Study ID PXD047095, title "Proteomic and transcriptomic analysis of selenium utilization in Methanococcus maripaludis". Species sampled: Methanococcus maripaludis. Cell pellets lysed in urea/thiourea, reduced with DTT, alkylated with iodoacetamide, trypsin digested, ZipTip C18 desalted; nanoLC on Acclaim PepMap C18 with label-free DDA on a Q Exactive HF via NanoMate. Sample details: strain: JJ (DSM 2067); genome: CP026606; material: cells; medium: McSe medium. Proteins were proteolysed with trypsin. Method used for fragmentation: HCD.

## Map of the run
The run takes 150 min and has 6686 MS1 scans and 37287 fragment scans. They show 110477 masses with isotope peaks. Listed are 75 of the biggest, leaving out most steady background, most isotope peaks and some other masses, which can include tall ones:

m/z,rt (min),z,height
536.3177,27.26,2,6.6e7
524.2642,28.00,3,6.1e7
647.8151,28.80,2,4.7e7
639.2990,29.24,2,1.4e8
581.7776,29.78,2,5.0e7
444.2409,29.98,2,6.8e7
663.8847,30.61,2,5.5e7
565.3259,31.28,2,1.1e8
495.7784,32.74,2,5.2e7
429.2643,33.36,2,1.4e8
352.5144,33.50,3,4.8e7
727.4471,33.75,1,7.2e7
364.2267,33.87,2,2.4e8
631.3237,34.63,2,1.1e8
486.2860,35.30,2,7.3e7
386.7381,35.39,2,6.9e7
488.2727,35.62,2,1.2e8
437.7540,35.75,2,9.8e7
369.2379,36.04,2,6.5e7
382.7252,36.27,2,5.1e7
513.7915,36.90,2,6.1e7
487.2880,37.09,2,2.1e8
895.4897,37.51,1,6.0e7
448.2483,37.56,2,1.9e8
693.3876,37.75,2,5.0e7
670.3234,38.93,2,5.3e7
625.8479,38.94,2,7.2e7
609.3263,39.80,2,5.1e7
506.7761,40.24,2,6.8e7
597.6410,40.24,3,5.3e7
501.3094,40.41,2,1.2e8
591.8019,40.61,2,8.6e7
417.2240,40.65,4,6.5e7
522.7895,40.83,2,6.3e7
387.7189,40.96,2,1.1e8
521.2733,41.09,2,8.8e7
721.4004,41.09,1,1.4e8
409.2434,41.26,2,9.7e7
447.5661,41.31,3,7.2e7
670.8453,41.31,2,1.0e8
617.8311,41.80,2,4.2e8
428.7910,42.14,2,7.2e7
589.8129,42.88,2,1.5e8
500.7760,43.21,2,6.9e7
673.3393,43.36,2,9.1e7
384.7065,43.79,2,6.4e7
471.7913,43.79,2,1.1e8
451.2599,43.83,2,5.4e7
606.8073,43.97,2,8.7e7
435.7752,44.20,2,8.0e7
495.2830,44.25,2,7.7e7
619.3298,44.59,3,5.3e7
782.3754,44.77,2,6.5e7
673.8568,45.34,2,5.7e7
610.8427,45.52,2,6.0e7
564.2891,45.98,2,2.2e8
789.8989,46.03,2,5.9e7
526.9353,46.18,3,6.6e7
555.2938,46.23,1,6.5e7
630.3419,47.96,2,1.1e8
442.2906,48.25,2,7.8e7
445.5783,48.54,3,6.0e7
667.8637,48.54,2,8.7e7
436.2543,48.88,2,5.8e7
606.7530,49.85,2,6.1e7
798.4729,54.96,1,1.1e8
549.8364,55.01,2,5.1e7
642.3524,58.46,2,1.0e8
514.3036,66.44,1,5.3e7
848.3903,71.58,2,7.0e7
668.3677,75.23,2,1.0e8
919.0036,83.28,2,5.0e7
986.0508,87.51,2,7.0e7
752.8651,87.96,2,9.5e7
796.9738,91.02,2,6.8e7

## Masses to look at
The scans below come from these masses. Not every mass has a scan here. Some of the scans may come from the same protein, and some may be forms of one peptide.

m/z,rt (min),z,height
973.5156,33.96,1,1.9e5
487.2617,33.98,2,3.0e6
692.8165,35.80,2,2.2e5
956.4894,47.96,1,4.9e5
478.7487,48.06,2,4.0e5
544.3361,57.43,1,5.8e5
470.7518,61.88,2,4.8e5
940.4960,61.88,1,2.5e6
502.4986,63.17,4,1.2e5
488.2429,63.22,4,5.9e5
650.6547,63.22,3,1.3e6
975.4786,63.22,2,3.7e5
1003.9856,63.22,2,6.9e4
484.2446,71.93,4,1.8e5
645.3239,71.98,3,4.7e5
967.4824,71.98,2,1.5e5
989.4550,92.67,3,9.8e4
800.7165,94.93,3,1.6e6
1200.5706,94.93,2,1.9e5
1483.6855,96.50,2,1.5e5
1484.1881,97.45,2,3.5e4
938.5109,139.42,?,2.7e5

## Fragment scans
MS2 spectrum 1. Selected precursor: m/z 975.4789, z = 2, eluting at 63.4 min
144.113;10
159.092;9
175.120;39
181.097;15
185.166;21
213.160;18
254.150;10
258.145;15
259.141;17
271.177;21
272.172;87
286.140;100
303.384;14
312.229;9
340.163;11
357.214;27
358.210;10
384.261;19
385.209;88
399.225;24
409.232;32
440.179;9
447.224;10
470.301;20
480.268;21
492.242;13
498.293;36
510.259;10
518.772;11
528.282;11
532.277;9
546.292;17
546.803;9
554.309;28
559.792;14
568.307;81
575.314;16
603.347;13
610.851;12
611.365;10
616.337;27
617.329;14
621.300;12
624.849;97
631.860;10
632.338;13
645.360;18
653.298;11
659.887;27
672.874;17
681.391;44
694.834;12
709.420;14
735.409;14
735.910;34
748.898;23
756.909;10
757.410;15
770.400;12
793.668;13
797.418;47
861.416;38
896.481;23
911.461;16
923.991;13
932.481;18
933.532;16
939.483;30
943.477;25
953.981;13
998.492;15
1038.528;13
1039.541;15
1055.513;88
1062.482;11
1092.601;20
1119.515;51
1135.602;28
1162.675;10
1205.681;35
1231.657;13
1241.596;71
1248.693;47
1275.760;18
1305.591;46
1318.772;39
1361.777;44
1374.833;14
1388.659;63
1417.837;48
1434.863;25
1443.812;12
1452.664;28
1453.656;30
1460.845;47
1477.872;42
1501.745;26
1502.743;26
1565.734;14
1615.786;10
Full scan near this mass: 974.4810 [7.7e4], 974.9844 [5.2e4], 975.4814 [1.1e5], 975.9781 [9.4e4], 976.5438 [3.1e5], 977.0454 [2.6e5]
Proposed peptides: {"ADVVLFWGSNPM(+15.99)HAHPR": "99%"}
Identified fragments:
- 159.092: imm. W
- 175.120: y_1
- 258.145: a_3
- 272.172: y_2
- 286.140: b_3
- 312.229: internal VVL
- 357.214: a_4
- 385.209: b_4
- 409.232: y_3
- 470.301: a_5
- 480.268: y_4
- 498.293: b_5
- 617.329: y_5
- 621.300: y_11-64^2
- 645.360: b_6
- 653.298: y_11^2
- 797.418: y_7-64
- 861.416: y_7
- 911.461: y_8-64
- 943.477: precursor-64^2
- 998.492: y_9-64
- 1055.513: y_10-64
- 1062.482: y_9
- 1119.515: y_10
- 1241.596: y_11-64
- 1305.591: y_11
- 1388.659: y_12-64
- 1452.664: y_12
- 1453.656: b_13-17
- 1501.745: y_13-64
- 1502.743: y_13-64 isotope
- 1565.734: y_13

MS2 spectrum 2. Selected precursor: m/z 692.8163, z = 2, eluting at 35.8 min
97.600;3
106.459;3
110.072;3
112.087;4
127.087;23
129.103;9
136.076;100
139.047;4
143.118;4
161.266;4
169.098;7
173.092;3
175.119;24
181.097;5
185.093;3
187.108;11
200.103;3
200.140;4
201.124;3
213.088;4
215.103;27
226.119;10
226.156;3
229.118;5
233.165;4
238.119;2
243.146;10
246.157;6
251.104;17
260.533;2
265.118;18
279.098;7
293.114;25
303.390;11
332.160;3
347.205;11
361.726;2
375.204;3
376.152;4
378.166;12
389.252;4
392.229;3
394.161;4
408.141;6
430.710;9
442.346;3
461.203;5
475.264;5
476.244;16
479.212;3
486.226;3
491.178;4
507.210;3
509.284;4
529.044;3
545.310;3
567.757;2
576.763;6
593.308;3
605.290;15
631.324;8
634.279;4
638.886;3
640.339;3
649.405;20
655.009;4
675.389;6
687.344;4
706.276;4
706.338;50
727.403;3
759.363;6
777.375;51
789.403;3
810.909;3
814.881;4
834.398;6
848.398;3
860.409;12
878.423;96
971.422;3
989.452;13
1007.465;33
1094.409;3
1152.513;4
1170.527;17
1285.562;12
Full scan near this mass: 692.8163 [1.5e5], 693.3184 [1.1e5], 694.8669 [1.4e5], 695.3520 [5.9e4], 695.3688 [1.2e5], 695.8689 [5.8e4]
Proposed peptides: {"VDYETATEETAR": "99%"}
Identified fragments:
- 112.087: imm. R-17
- 136.076: imm. Y
- 173.092: internal TA
- 175.119: y_1
- 187.108: a_2
- 215.103: b_2
- 246.157: y_2
- 251.104: internal DY-28
- 265.118: internal YE-28
- 279.098: internal DY
- 293.114: internal YE
- 347.205: y_3
- 376.152: internal YET-18
- 378.166: b_3
- 394.161: internal YET
- 408.141: internal DYE
- 430.710: y_8-18^2
- 476.244: y_4
- 479.212: a_4
- 507.210: b_4
- 576.763: y_10-18^2
- 605.290: y_5
- 634.279: y_11-18^2
- 706.338: y_6
- 759.363: y_7-18
- 777.375: y_7
- 860.409: y_8-18
- 878.423: y_8
- 989.452: y_9-18
- 1007.465: y_9
- 1152.513: y_10-18
- 1170.527: y_10
- 1285.562: y_11

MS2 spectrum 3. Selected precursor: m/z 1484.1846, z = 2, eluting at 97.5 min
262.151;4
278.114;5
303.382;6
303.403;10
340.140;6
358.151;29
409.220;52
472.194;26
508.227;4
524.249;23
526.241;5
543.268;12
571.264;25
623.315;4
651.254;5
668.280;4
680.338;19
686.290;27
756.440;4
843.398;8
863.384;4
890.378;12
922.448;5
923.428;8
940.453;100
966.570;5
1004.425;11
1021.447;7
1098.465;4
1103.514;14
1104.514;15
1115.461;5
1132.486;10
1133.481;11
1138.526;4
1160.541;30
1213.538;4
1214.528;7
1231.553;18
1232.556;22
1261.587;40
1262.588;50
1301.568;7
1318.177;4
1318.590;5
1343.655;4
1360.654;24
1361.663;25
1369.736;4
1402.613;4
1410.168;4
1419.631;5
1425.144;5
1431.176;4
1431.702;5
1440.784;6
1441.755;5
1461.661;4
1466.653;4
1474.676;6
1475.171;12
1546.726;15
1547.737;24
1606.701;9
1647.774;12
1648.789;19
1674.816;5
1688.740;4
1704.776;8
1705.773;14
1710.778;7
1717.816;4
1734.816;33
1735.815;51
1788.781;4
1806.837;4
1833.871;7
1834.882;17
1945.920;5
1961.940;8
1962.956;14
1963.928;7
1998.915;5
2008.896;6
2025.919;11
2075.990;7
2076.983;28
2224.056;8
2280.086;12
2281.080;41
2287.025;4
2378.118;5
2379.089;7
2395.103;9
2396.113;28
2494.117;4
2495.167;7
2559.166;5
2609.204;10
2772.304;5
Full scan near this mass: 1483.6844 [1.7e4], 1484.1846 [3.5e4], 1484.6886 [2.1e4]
Proposed peptides: {"GHYNVN(+0.98)GFNQVSTWVTGYPYGVDFSR via the M+2 peak": "90%"}
Identified fragments:
- 262.151: y_2
- 278.114: internal YN
- 340.140: b_3-18
- 358.151: b_3
- 409.220: y_3
- 472.194: b_4
- 524.249: y_4
- 543.268: a_5
- 571.264: b_5
- 623.315: y_5
- 668.280: b_6-18
- 680.338: y_6
- 686.290: b_6
- 843.398: y_7
- 890.378: b_8
- 922.448: y_8-18
- 923.428: y_8-17
- 940.453: y_8
- 1004.425: b_9
- 1103.514: y_9
- 1104.514: y_9 isotope
- 1115.461: b_10-17
- 1132.486: b_10
- 1133.481: b_10 isotope
- 1160.541: y_10
- 1213.538: b_11-18
- 1214.528: b_11-17
- 1231.553: b_11
- 1232.556: b_11 isotope
- 1261.587: y_11
- 1262.588: y_11 isotope
- 1301.568: b_12-17
- 1318.590: b_12
- 1360.654: y_12
- 1361.663: y_12 isotope
- 1402.613: b_13-17
- 1419.631: b_13
- 1474.676: precursor-17^2
- 1475.171: precursor-17^2 isotope
- 1546.726: y_13
- 1547.737: y_13 isotope
- 1647.774: y_14
- 1648.789: y_14 isotope
- 1704.776: b_15
- 1705.773: b_15 isotope
- 1734.816: y_15
- 1735.815: y_15 isotope
- 1833.871: y_16
- 1834.882: y_16 isotope
- 1961.940: y_17
- 1962.956: y_17 isotope
- 2008.896: b_18-17
- 2025.919: b_18
- 2075.990: y_18
- 2076.983: y_18 isotope
- 2280.086: y_20
- 2281.080: y_20 isotope
- 2395.103: y_21
- 2396.113: y_21 isotope

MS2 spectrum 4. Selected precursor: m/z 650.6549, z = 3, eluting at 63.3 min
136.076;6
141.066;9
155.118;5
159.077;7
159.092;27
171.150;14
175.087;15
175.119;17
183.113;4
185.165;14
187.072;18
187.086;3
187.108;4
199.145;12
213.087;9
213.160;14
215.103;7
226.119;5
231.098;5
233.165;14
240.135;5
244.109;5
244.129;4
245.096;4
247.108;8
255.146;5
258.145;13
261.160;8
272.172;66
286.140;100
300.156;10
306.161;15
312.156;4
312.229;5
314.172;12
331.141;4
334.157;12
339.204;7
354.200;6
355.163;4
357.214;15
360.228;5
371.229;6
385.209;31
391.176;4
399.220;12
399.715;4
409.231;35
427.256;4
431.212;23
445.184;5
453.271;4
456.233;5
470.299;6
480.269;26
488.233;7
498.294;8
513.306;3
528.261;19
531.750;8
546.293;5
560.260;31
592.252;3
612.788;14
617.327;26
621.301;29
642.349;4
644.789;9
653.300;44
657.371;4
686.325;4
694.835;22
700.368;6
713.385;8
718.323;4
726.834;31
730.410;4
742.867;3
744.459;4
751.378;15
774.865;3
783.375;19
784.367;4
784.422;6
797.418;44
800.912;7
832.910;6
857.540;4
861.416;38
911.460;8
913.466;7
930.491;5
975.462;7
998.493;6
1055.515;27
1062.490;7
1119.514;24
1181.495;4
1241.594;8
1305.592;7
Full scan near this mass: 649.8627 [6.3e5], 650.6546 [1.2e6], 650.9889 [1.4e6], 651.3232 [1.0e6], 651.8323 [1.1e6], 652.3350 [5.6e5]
The same neutral mass as scan 1, at another charge and at about the same time. Shared peaks include scan 1's y_3, y_4, y_5, y_7, y_9, y_10, y_11 and y_11^2.
Proposed peptides: {"ADVVLFWGSNPM(+15.99)HAHPR": "99%"}
Identified fragments:
- 159.077: a_2
- 159.092: imm. W
- 171.150: internal VV-28
- 175.119: y_1
- 185.165: internal VL-28
- 187.072: b_2
- 187.108: internal DV-28
- 199.145: internal VV
- 213.160: internal VL
- 215.103: internal DV
- 233.165: internal LF-28
- 244.109: internal WG
- 245.096: internal PM(+15.99)
- 255.146: y_2-17
- 258.145: a_3
- 261.160: internal LF
- 272.172: y_2
- 286.140: b_3
- 306.161: internal FW-28
- 312.229: internal VVL
- 314.172: internal DVV
- 331.141: internal WGS
- 334.157: internal FW
- 357.214: a_4
- 360.228: internal VLF
- 385.209: b_4
- 391.176: internal FWG
- 409.231: y_3
- 427.256: internal DVVL
- 431.212: y_7^2
- 445.184: internal WGSN
- 456.233: y_8-64^2
- 470.299: a_5
- 480.269: y_4
- 488.233: y_8^2
- 498.294: b_5
- 528.261: y_10-64^2
- 531.750: y_9^2
- 560.260: y_10^2
- 617.327: y_5
- 621.301: y_11-64^2
- 644.789: y_11-17^2
- 653.300: y_11^2
- 694.835: y_12-64^2
- 700.368: y_6-64
- 718.323: y_12-17^2
- 726.834: y_12^2
- 751.378: y_13-64^2
- 774.865: y_13-17^2
- 783.375: y_13^2
- 797.418: y_7-64
- 800.912: y_14-64^2
- 832.910: y_14^2
- 861.416: y_7
- 911.460: y_8-64
- 975.462: y_8
- 998.493: y_9-64
- 1055.515: y_10-64
- 1062.490: y_9
- 1119.514: y_10
- 1241.594: y_11-64
- 1305.592: y_11

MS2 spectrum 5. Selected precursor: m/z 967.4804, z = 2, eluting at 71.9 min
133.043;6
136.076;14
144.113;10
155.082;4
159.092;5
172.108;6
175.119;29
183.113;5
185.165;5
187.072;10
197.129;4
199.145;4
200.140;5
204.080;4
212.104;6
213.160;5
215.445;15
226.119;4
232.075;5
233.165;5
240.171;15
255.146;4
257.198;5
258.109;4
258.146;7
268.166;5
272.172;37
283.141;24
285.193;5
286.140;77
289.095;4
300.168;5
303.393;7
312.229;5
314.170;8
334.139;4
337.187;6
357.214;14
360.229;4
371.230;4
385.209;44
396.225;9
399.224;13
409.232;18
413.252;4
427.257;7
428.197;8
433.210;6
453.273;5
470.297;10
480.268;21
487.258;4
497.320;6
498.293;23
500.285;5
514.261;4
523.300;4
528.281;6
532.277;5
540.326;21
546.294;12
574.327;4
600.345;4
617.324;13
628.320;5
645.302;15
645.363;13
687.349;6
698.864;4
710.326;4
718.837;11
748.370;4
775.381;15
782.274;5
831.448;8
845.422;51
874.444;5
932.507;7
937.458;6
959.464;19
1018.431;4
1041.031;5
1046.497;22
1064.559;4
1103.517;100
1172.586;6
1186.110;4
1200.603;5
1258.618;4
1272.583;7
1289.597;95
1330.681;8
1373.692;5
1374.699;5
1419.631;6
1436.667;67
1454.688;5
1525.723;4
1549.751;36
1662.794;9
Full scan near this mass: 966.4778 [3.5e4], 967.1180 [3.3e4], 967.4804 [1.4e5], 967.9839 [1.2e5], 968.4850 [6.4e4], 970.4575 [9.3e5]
Compared with scan 4, this peptide measures about 16.00 Da lighter. The peaks in common include that scan's b_3, b_4, b_5, y_1, y_2, y_3, y_4 and y_5. Moved by the same mass: scan 4's y_7 to 845.422, y_8 to 959.464, y_9 to 1046.497, y_10 to 1103.517, y_11 to 1289.597.
Proposed peptides: {"ADVVLFWGSNPMHAHPR": "99%"}
Identified fragments:
- 159.092: imm. W
- 175.119: y_1
- 185.165: internal VL-28
- 187.072: b_2
- 199.145: internal VV
- 212.104: internal NP
- 213.160: internal VL
- 255.146: y_2-17
- 258.146: a_3
- 272.172: y_2
- 286.140: b_3
- 312.229: internal VVL
- 314.170: internal DVV
- 357.214: a_4
- 360.229: internal VLF
- 385.209: b_4
- 409.232: y_3
- 427.257: internal DVVL
- 470.297: a_5
- 480.268: y_4
- 498.293: b_5
- 617.324: y_5
- 645.302: y_11^2
- 645.363: b_6
- 710.326: y_12-17^2
- 718.837: y_12^2
- 748.370: y_6
- 775.381: y_13^2
- 831.448: b_7
- 845.422: y_7
- 874.444: y_15^2
- 959.464: y_8
- 1046.497: y_9
- 1103.517: y_10
- 1272.583: y_11-17
- 1289.597: y_11
- 1419.631: y_12-17
- 1436.667: y_12
- 1454.688: b_13
- 1525.723: b_14
- 1549.751: y_13
- 1662.794: b_15

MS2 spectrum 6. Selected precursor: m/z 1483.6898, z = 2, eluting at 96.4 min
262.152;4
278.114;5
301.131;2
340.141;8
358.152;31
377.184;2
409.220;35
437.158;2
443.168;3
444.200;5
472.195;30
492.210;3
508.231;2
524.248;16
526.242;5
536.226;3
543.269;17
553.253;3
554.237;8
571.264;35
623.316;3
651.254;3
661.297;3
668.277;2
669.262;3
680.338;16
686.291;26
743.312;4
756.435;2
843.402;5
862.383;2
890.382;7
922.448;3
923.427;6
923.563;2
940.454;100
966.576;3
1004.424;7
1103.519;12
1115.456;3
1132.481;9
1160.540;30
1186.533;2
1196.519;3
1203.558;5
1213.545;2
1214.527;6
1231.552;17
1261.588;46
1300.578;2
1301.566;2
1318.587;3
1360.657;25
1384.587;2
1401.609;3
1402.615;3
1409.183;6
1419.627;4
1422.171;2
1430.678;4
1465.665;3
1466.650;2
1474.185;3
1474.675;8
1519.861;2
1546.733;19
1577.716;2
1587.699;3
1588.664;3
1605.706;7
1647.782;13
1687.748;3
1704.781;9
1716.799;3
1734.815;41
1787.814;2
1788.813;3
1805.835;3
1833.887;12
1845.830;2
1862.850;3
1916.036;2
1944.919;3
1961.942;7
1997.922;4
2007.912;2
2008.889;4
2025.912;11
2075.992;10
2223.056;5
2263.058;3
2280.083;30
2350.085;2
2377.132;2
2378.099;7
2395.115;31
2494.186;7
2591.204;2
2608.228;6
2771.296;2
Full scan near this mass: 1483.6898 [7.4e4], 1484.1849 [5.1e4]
Proposed peptides: {"GHYNVN(+0.98)GFNQVSTWVTGYPYGVDFSR via the M+1 peak": "90%"}
Identified fragments:
- 262.152: y_2
- 278.114: internal YN
- 301.131: internal HY
- 340.141: b_3-18
- 358.152: b_3
- 377.184: internal YNV
- 409.220: y_3
- 444.200: a_4
- 472.195: b_4
- 492.210: internal YNVN(+0.98)
- 524.248: y_4
- 543.269: a_5
- 553.253: b_5-18
- 554.237: b_5-17
- 571.264: b_5
- 623.316: y_5
- 668.277: b_6-18
- 669.262: b_6-17
- 680.338: y_6
- 686.291: b_6
- 743.312: b_7
- 843.402: y_7
- 862.383: a_8
- 890.382: b_8
- 922.448: y_8-18
- 923.427: y_8-17
- 940.454: y_8
- 1004.424: b_9
- 1103.519: y_9
- 1115.456: b_10-17
- 1132.481: b_10
- 1160.540: y_10
- 1203.558: a_11
- 1213.545: b_11-18
- 1214.527: b_11-17
- 1231.552: b_11
- 1261.588: y_11
- 1300.578: b_12-18
- 1301.566: b_12-17
- 1318.587: b_12
- 1360.657: y_12
- 1401.609: b_13-18
- 1402.615: b_13-17
- 1419.627: b_13
- 1474.185: precursor-18^2
- 1474.675: precursor-17^2
- 1546.733: y_13
- 1577.716: a_14
- 1587.699: b_14-18
- 1605.706: b_14
- 1647.782: y_14
- 1687.748: b_15-17
- 1704.781: b_15
- 1716.799: y_15-18
- 1734.815: y_15
- 1787.814: b_16-18
- 1788.813: b_16-17
- 1805.835: b_16
- 1833.887: y_16
- 1845.830: b_17-17
- 1862.850: b_17
- 1944.919: y_17-17
- 1961.942: y_17
- 1997.922: a_18
- 2007.912: b_18-18
- 2008.889: b_18-17
- 2025.912: b_18
- 2075.992: y_18
- 2223.056: y_19
- 2263.058: y_20-17
- 2280.083: y_20
- 2395.115: y_21
- 2494.186: y_22
- 2591.204: y_23-17
- 2608.228: y_23
- 2771.296: y_24

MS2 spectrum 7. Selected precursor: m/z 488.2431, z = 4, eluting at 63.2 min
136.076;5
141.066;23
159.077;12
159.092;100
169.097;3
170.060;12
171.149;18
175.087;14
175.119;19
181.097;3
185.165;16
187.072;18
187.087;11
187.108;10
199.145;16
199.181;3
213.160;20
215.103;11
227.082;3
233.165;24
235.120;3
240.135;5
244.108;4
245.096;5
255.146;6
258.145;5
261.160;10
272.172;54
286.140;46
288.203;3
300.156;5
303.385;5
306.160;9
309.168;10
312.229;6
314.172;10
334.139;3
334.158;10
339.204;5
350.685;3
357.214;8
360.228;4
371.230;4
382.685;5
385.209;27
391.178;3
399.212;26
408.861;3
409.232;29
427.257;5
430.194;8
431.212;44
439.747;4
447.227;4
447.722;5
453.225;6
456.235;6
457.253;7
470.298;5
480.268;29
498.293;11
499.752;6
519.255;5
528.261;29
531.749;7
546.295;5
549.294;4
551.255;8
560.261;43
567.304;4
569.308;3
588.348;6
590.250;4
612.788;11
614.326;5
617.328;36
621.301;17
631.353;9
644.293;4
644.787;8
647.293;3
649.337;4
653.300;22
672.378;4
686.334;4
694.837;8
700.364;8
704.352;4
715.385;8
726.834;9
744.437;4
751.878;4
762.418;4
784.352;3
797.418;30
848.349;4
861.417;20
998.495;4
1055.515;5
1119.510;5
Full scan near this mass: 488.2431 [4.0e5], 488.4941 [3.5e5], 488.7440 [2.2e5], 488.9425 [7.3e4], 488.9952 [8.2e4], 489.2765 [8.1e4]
Same neutral mass as scan 1, at another charge and at about the same time. Recurring here: that scan's y_1, y_2, y_3, y_4, y_5, y_7, y_10 and y_11^2.
Proposed peptides: {"ADVVLFWGSNPM(+15.99)HAHPR": "99%"}
Identified fragments:
- 159.077: a_2
- 159.092: imm. W
- 171.149: internal VV-28
- 175.119: y_1
- 185.165: internal VL-28
- 187.072: b_2
- 187.108: internal DV-28
- 199.145: internal VV
- 213.160: internal VL
- 215.103: internal DV
- 233.165: internal LF-28
- 235.120: internal HP
- 244.108: internal WG
- 245.096: internal PM(+15.99)
- 255.146: y_2-17
- 258.145: a_3
- 261.160: internal LF
- 272.172: y_2
- 286.140: b_3
- 306.160: internal FW-28
- 309.168: y_5^2
- 312.229: internal VVL
- 314.172: internal DVV
- 334.158: internal FW
- 350.685: y_6-64^2
- 357.214: a_4
- 360.228: internal VLF
- 382.685: y_6^2
- 385.209: b_4
- 391.178: internal FWG
- 399.212: y_7-64^2
- 409.232: y_3
- 427.257: internal DVVL
- 431.212: y_7^2
- 470.298: a_5
- 480.268: y_4
- 498.293: b_5
- 499.752: y_9-64^2
- 528.261: y_10-64^2
- 531.749: y_9^2
- 551.255: y_10-18^2
- 560.261: y_10^2
- 590.250: internal PM(+15.99)HAH
- 617.328: y_5
- 621.301: y_11-64^2
- 644.293: y_11-18^2
- 644.787: y_11-17^2
- 653.300: y_11^2
- 694.837: y_12-64^2
- 700.364: y_6-64
- 726.834: y_12^2
- 797.418: y_7-64
- 861.417: y_7
- 998.495: y_9-64
- 1055.515: y_10-64
- 1119.510: y_10

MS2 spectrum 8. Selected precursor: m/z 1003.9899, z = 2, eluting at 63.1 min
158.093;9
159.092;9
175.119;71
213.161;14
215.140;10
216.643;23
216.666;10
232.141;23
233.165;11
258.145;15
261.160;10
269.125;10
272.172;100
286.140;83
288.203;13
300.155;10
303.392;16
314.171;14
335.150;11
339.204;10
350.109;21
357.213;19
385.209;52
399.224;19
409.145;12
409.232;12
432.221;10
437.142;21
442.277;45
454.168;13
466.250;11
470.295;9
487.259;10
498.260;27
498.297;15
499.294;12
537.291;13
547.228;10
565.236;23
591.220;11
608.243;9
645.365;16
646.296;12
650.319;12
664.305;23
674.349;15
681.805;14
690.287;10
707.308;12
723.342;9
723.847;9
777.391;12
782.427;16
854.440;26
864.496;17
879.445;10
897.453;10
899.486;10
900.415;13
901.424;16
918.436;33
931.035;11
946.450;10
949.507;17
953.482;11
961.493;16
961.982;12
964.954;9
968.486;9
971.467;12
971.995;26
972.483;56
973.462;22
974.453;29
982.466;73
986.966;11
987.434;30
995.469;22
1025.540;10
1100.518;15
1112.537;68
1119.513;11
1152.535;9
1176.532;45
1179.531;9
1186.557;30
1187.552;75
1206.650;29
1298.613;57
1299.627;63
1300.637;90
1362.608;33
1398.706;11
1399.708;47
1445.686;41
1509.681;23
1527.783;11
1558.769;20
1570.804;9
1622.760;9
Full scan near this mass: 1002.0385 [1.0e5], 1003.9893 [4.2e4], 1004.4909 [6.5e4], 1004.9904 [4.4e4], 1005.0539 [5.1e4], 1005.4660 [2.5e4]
Against scan 7, the neutral mass is about 57.02 Da heavier. Recurring here: that scan's b_3, b_4, b_5, y_1 and y_2. Shifted by that mass: scan 7's y_3 to 466.250, y_4 to 537.291, y_5 to 674.349, y_7 to 918.436, y_10 to 1176.532.
Proposed peptides: {"ADVVLFWGSNPM(+15.99)HAH(+57.02)PR": "70%"}
Identified fragments:
- 158.093: y_1-17
- 159.092: imm. W
- 175.119: y_1
- 258.145: a_3
- 272.172: y_2
- 286.140: b_3
- 314.171: internal DVV
- 357.213: a_4
- 385.209: b_4
- 466.250: y_3
- 470.295: a_5
- 498.297: b_5
- 537.291: y_4
- 645.365: b_6
- 674.349: y_5
- 681.805: y_11^2
- 854.440: y_7-64
- 918.436: y_7
- 968.486: y_8-64
- 971.995: precursor-64^2
- 995.469: precursor-17^2
- 1112.537: y_10-64
- 1119.513: y_9
- 1176.532: y_10
- 1298.613: y_11-64
- 1299.627: y_11-64 isotope
- 1300.637: y_11-64 2nd isotope
- 1362.608: y_11
- 1445.686: y_12-64
- 1509.681: y_12
- 1558.769: y_13-64
- 1622.760: y_13

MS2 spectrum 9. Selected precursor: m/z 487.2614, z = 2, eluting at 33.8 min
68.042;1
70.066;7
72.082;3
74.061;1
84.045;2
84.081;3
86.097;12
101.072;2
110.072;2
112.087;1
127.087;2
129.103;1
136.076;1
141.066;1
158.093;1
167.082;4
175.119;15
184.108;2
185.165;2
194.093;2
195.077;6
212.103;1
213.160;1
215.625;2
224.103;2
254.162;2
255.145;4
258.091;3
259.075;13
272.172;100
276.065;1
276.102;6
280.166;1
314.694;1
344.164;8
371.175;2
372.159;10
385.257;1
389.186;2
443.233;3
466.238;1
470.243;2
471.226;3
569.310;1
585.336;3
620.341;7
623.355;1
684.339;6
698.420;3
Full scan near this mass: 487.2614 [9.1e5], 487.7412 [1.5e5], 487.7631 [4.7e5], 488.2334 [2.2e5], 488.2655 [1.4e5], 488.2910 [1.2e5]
Proposed peptides: {"QM(+15.99)IVVDPR": "98%"}
Identified fragments:
- 70.066: imm. P
- 72.082: imm. V
- 84.045: imm. Q-17
- 86.097: imm. L/I
- 101.072: a_1
- 112.087: imm. R-17
- 158.093: y_1-17
- 175.119: y_1
- 185.165: internal IV-28
- 212.103: b_2-64
- 213.160: internal IV
- 254.162: y_2-18
- 255.145: y_2-17
- 258.091: b_2-18
- 259.075: b_2-17
- 272.172: y_2
- 276.102: b_2
- 371.175: b_3-18
- 372.159: b_3-17
- 389.186: b_3
- 470.243: b_4-18
- 471.226: b_4-17
- 569.310: b_5-18
- 585.336: y_5
- 684.339: b_6-18
- 698.420: y_6

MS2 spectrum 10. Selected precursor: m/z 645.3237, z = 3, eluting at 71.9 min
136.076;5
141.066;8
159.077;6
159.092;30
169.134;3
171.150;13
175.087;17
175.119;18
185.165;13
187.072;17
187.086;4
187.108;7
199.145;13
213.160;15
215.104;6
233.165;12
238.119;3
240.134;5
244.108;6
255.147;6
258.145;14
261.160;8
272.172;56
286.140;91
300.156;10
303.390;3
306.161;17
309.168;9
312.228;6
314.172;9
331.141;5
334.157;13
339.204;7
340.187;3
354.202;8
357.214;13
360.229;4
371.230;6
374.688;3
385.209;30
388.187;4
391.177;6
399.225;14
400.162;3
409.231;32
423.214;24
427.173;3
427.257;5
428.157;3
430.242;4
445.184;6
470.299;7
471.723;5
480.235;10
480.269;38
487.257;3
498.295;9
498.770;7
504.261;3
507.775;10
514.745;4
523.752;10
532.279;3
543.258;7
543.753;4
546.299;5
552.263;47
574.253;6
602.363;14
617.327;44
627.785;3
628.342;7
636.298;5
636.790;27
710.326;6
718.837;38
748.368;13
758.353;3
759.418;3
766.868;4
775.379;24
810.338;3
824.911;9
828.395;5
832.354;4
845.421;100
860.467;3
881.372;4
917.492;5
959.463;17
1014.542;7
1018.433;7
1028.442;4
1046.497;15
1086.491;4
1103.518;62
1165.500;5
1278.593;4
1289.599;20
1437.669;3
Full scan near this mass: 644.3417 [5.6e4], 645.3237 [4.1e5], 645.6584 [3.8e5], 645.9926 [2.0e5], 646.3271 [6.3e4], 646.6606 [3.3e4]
The same neutral mass as scan 5, at another charge and at about the same time. Recurring here: that scan's y_6, y_7, y_8, y_9, y_10, y_11, y_12^2 and y_13^2.
Proposed peptides: {"ADVVLFWGSNPMHAHPR": "99%"}
Identified fragments:
- 159.077: a_2
- 159.092: imm. W
- 171.150: internal VV-28
- 175.119: y_1
- 185.165: internal VL-28
- 187.072: b_2
- 187.108: internal DV-28
- 199.145: internal VV
- 213.160: internal VL
- 215.104: internal DV
- 233.165: internal LF-28
- 244.108: internal WG
- 255.147: y_2-17
- 258.145: a_3
- 261.160: internal LF
- 272.172: y_2
- 286.140: b_3
- 306.161: internal FW-28
- 309.168: y_5^2
- 312.228: internal VVL
- 314.172: internal DVV
- 331.141: internal WGS
- 334.157: internal FW
- 357.214: a_4
- 360.229: internal VLF
- 374.688: y_6^2
- 385.209: b_4
- 391.177: internal FWG
- 409.231: y_3
- 423.214: y_7^2
- 427.257: internal DVVL
- 445.184: internal WGSN
- 470.299: a_5
- 471.723: y_8-17^2
- 480.235: y_8^2
- 480.269: y_4
- 498.295: b_5
- 504.261: internal LFWG
- 514.745: y_9-18^2
- 523.752: y_9^2
- 543.258: y_10-18^2
- 543.753: y_10-17^2
- 552.263: y_10^2
- 574.253: internal PMHAH
- 617.327: y_5
- 636.298: y_11-18^2
- 636.790: y_11-17^2
- 710.326: y_12-17^2
- 718.837: y_12^2
- 748.368: y_6
- 766.868: y_13-17^2
- 775.379: y_13^2
- 824.911: y_14^2
- 828.395: y_7-17
- 845.421: y_7
- 959.463: y_8
- 1046.497: y_9
- 1086.491: y_10-17
- 1103.518: y_10
- 1289.599: y_11
- 1437.669: b_13-17

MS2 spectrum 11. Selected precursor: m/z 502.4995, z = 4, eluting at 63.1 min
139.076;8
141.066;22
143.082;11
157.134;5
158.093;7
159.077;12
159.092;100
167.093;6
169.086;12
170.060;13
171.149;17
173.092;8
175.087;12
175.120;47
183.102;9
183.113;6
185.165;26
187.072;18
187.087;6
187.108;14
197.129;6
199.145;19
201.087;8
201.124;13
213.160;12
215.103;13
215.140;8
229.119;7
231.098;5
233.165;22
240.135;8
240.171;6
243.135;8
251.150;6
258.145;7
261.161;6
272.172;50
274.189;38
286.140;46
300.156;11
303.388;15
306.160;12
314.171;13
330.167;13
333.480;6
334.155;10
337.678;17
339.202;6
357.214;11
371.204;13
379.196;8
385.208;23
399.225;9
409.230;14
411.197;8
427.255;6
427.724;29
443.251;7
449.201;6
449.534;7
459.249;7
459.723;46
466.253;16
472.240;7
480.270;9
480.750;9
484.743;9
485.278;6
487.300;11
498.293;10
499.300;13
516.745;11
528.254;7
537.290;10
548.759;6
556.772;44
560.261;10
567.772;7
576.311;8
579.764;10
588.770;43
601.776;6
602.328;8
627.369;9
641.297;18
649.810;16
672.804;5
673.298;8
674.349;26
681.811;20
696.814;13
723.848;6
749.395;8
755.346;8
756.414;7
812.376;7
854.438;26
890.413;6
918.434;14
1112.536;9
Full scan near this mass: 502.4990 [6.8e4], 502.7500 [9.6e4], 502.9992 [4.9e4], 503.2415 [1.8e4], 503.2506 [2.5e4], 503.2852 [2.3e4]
Proposed peptides: {"ADVVLFWGSNPM(+15.99)HAH(+57.02)PR": "50%", "ADVVLFWGSNPM(+15.99)H(+57.02)AHPR": "25%"}
Too few site-determining ions to place the modification firmly.
Identified fragments, taking the likeliest candidate:
- 158.093: y_1-17
- 159.077: a_2
- 159.092: imm. W
- 171.149: internal VV-28
- 175.120: y_1
- 185.165: internal VL-28
- 187.072: b_2
- 187.108: internal DV-28
- 199.145: internal VV
- 213.160: internal VL
- 215.103: internal DV
- 233.165: internal LF-28
- 258.145: a_3
- 261.161: internal LF
- 272.172: y_2
- 286.140: b_3
- 306.160: internal FW-28
- 314.171: internal DVV
- 334.155: internal FW
- 337.678: y_5^2
- 357.214: a_4
- 379.196: y_6-64^2
- 385.208: b_4
- 411.197: y_6^2
- 427.255: internal DVVL
- 427.724: y_7-64^2
- 459.723: y_7^2
- 466.253: y_3
- 484.743: y_8-64^2
- 498.293: b_5
- 516.745: y_8^2
- 537.290: y_4
- 556.772: y_10-64^2
- 560.261: y_9^2
- 579.764: y_10-18^2
- 588.770: y_10^2
- 649.810: y_11-64^2
- 672.804: y_11-18^2
- 673.298: y_11-17^2
- 674.349: y_5
- 681.811: y_11^2
- 755.346: y_12^2
- 854.438: y_7-64
- 918.434: y_7
- 1112.536: y_10-64

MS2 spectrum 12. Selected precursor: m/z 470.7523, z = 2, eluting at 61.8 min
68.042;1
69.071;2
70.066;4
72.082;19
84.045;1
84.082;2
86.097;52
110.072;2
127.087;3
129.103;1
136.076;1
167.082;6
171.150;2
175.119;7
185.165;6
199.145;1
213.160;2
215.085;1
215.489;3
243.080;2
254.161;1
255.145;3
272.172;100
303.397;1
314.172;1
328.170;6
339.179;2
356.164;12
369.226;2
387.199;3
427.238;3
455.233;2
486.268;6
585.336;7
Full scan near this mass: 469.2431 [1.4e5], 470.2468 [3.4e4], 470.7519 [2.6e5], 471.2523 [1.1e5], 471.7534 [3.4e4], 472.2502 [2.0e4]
Against scan 9, this peptide measures about 33.02 Da lighter. Shared peaks include that scan's y_1, y_2 and y_5. Shifted by that mass: scan 9's b_2 to 243.080, b_3 to 356.164.
Proposed peptides: {"(-17.03)-QMIVVDPR": "99%"}
Identified fragments:
- 70.066: imm. P
- 72.082: imm. V
- 84.045: a_1
- 86.097: imm. L/I
- 171.150: internal VV-28
- 175.119: y_1
- 185.165: internal IV-28
- 199.145: internal VV
- 213.160: internal IV
- 215.085: a_2
- 243.080: b_2
- 254.161: y_2-18
- 255.145: y_2-17
- 272.172: y_2
- 314.172: internal VVD
- 328.170: a_3
- 356.164: b_3
- 387.199: y_3
- 427.238: a_4
- 455.233: b_4
- 486.268: y_4
- 585.336: y_5

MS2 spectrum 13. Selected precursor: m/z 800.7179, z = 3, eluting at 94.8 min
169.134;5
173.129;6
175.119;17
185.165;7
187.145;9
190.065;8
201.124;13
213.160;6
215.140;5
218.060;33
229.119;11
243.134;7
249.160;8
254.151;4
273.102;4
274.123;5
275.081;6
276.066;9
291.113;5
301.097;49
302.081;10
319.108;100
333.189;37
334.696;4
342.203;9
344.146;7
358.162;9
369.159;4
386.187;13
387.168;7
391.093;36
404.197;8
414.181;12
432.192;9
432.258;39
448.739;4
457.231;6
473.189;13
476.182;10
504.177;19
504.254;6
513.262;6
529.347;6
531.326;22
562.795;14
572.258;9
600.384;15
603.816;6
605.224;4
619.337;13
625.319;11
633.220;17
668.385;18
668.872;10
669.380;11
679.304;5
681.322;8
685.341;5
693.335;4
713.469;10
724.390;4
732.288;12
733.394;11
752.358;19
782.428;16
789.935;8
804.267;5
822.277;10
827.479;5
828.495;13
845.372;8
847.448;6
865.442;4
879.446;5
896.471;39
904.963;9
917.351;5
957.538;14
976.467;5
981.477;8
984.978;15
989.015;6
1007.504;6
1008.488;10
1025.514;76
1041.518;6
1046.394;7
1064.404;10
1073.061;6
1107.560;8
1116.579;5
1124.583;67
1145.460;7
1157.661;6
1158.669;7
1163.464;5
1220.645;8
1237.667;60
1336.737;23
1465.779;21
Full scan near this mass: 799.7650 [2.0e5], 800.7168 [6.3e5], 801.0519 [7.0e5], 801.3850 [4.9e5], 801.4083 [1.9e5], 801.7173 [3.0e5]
Proposed peptides: {"C(+57.02)GTLC(+57.02)DDIEVLVENNHVVGTR": "99%"}
Identified fragments:
- 175.119: y_1
- 185.165: internal VL-28
- 187.145: internal TL-28
- 190.065: a_2
- 201.124: internal DI-28
- 213.160: internal VL
- 215.140: internal TL
- 218.060: b_2
- 229.119: internal DI
- 243.134: internal IE
- 274.123: internal LC(+57.02)
- 276.066: internal C(+57.02)D
- 291.113: a_3
- 301.097: b_3-18
- 319.108: b_3
- 333.189: y_3
- 334.696: y_6^2
- 342.203: internal IEV
- 344.146: internal DDI
- 358.162: internal DIE
- 391.093: internal C(+57.02)DD
- 404.197: a_4
- 414.181: b_4-18
- 432.192: b_4
- 432.258: y_4
- 448.739: y_8^2
- 457.231: internal DIEV
- 473.189: internal DDIE
- 504.177: internal LC(+57.02)DD
- 504.254: y_9-18^2
- 513.262: y_9^2
- 531.326: y_5
- 562.795: y_10^2
- 619.337: y_11^2
- 668.385: y_6
- 668.872: y_12^2
- 669.380: y_12^2 isotope
- 724.390: y_13-18^2
- 733.394: y_13^2
- 782.428: y_7
- 789.935: y_14^2
- 804.267: b_7-18
- 822.277: b_7
- 847.448: y_15^2
- 879.446: y_8-17
- 896.471: y_8
- 904.963: y_16^2
- 917.351: b_8-18
- 976.467: y_17-17^2
- 984.978: y_17^2
- 1007.504: y_9-18
- 1008.488: y_9-17
- 1025.514: y_9
- 1041.518: y_18^2
- 1046.394: b_9-18
- 1064.404: b_9
- 1107.560: y_10-17
- 1124.583: y_10
- 1145.460: b_10-18
- 1163.464: b_10
- 1220.645: y_11-17
- 1237.667: y_11
- 1336.737: y_12
- 1465.779: y_13

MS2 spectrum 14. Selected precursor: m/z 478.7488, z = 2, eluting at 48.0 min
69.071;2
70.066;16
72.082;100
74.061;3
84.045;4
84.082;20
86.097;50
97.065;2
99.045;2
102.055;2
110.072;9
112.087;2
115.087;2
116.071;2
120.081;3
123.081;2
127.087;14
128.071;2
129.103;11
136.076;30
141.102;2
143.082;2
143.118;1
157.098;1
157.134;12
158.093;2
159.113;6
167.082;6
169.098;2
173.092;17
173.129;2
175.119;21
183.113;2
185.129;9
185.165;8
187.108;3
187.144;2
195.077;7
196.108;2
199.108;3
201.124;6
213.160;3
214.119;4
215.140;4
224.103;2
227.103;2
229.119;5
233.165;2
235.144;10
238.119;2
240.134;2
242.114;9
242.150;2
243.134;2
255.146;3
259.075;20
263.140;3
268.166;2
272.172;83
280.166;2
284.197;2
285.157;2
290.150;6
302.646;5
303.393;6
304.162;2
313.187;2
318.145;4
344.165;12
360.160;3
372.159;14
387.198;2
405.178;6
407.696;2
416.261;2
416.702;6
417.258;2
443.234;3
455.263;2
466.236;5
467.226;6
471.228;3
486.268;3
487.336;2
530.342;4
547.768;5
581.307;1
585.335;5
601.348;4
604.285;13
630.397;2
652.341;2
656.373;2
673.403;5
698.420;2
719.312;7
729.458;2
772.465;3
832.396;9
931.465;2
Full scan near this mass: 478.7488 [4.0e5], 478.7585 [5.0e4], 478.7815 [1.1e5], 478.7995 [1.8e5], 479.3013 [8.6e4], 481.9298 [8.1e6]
Against scan 12, the neutral mass is about 15.99 Da heavier. Recurring here: that scan's y_1, y_2, y_3, y_4 and y_5. Shifted by that mass: that scan's b_2 to 259.075, b_3 to 372.159, b_4 to 471.228.
Proposed peptides: {"(-17.03)-QM(+15.99)IVVDPR": "99%"}
Identified fragments:
- 70.066: imm. P
- 72.082: imm. V
- 84.045: a_1
- 86.097: imm. L/I
- 112.087: imm. R-17
- 158.093: y_1-17
- 175.119: y_1
- 185.165: internal IV-28
- 195.077: b_2-64
- 213.160: internal IV
- 255.146: y_2-17
- 259.075: b_2
- 272.172: y_2
- 344.165: a_3
- 372.159: b_3
- 387.198: y_3
- 443.234: a_4
- 471.228: b_4
- 486.268: y_4
- 585.335: y_5
- 698.420: y_6

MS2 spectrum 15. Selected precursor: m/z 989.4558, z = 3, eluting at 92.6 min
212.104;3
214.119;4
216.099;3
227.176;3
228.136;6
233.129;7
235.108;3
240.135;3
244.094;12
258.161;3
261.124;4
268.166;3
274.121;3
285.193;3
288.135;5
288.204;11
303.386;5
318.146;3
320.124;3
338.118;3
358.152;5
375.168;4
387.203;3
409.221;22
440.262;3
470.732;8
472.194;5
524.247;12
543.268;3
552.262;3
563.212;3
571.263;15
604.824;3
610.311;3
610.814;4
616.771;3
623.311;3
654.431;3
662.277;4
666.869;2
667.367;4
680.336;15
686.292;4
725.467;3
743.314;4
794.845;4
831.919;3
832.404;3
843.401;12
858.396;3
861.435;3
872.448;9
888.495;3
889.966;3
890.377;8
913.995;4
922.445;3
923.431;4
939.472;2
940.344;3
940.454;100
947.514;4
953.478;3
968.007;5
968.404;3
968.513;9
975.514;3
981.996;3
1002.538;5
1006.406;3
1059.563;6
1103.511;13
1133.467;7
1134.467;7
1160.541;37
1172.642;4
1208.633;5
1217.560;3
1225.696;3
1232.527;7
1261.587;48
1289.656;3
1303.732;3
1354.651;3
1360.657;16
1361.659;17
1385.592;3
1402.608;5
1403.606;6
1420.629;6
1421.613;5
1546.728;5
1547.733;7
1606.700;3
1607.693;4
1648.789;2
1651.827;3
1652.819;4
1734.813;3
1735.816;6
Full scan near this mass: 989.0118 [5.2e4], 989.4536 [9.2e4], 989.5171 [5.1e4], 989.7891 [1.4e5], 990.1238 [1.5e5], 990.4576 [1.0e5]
Proposed peptides: {"GHYNVN(+0.98)GFN(+0.98)QVSTWVTGYPYGVDFSR": "60%", "GHYNVN(+0.98)GFNQ(+0.98)VSTWVTGYPYGVDFSR": "40%"}
Too few site-determining ions to place the modification firmly.
Identified fragments, taking the likeliest candidate:
- 214.119: internal NV
- 216.099: internal N(+0.98)Q-28
- 228.136: internal QV
- 233.129: internal YP-28
- 235.108: internal FS
- 244.094: internal N(+0.98)Q
- 261.124: internal YP
- 288.135: internal TW
- 318.146: internal GYP
- 320.124: internal N(+0.98)GF
- 358.152: b_3
- 375.168: internal STW
- 387.203: internal TWV
- 409.221: y_3
- 470.732: y_8^2
- 472.194: b_4
- 524.247: y_4
- 543.268: a_5
- 552.262: y_9^2
- 571.263: b_5
- 616.771: b_11^2
- 623.311: y_5
- 680.336: y_6
- 686.292: b_6
- 743.314: b_7
- 794.845: b_14-18^2
- 843.401: y_7
- 890.377: b_8
- 922.445: y_8-18
- 923.431: y_8-17
- 940.454: y_8
- 1103.511: y_9
- 1133.467: b_10
- 1134.467: b_10 isotope
- 1160.541: y_10
- 1232.527: b_11
- 1261.587: y_11
- 1360.657: y_12
- 1361.659: y_12 isotope
- 1402.608: b_13-18
- 1403.606: b_13-17
- 1420.629: b_13
- 1546.728: y_13
- 1547.733: y_13 isotope
- 1606.700: b_14
- 1607.693: b_14 isotope
- 1734.813: y_15
- 1735.816: y_15 isotope

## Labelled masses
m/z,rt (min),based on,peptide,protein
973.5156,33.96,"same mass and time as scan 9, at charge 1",QM(+15.99)IVVDPR,fwdB
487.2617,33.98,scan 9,QM(+15.99)IVVDPR,fwdB
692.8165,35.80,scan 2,VDYETATEETAR,fwdB
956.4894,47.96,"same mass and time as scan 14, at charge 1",(-17.03)-QM(+15.99)IVVDPR,fwdB
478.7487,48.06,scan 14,(-17.03)-QM(+15.99)IVVDPR,fwdB
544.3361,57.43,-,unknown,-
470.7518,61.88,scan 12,(-17.03)-QMIVVDPR,fwdB
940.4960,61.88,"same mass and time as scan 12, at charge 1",(-17.03)-QMIVVDPR,fwdB
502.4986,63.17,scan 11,ADVVLFWGSNPM(+15.99)HAH(+57.02)PR (only a guess),"fwdB, if the peptide is right"
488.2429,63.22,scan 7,ADVVLFWGSNPM(+15.99)HAHPR,fwdB
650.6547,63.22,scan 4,ADVVLFWGSNPM(+15.99)HAHPR,fwdB
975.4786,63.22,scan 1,ADVVLFWGSNPM(+15.99)HAHPR,fwdB
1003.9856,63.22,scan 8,ADVVLFWGSNPM(+15.99)HAH(+57.02)PR (uncertain),"fwdB, if the peptide is right"
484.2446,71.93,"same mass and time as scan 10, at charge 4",ADVVLFWGSNPMHAHPR,fwdB
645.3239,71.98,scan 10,ADVVLFWGSNPMHAHPR,fwdB
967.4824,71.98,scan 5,ADVVLFWGSNPMHAHPR,fwdB
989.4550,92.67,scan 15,GHYNVN(+0.98)GFN(+0.98)QVSTWVTGYPYGVDFSR (site uncertain),fwdB
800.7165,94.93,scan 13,C(+57.02)GTLC(+57.02)DDIEVLVENNHVVGTR,fwdB
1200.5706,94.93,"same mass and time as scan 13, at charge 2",C(+57.02)GTLC(+57.02)DDIEVLVENNHVVGTR,fwdB
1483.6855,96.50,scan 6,GHYNVN(+0.98)GFNQVSTWVTGYPYGVDFSR via the M+1 peak,fwdB
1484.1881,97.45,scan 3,GHYNVN(+0.98)GFNQVSTWVTGYPYGVDFSR via the M+2 peak,fwdB
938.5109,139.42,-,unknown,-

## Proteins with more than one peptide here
- Scans 1, 2, 3, 4, 5, 6, 7, 9, 10, 12, 13, 14 and 15: 5 peptides of Tungsten-containing formylmethanofuran dehydrogenase 2 subunit B (fwdB, Q6LWL8). These scans cover residues 12-32, 67-78, 145-161, 183-190 and 292-317 of its 434 residues. Scans 8 and 11 may belong here too.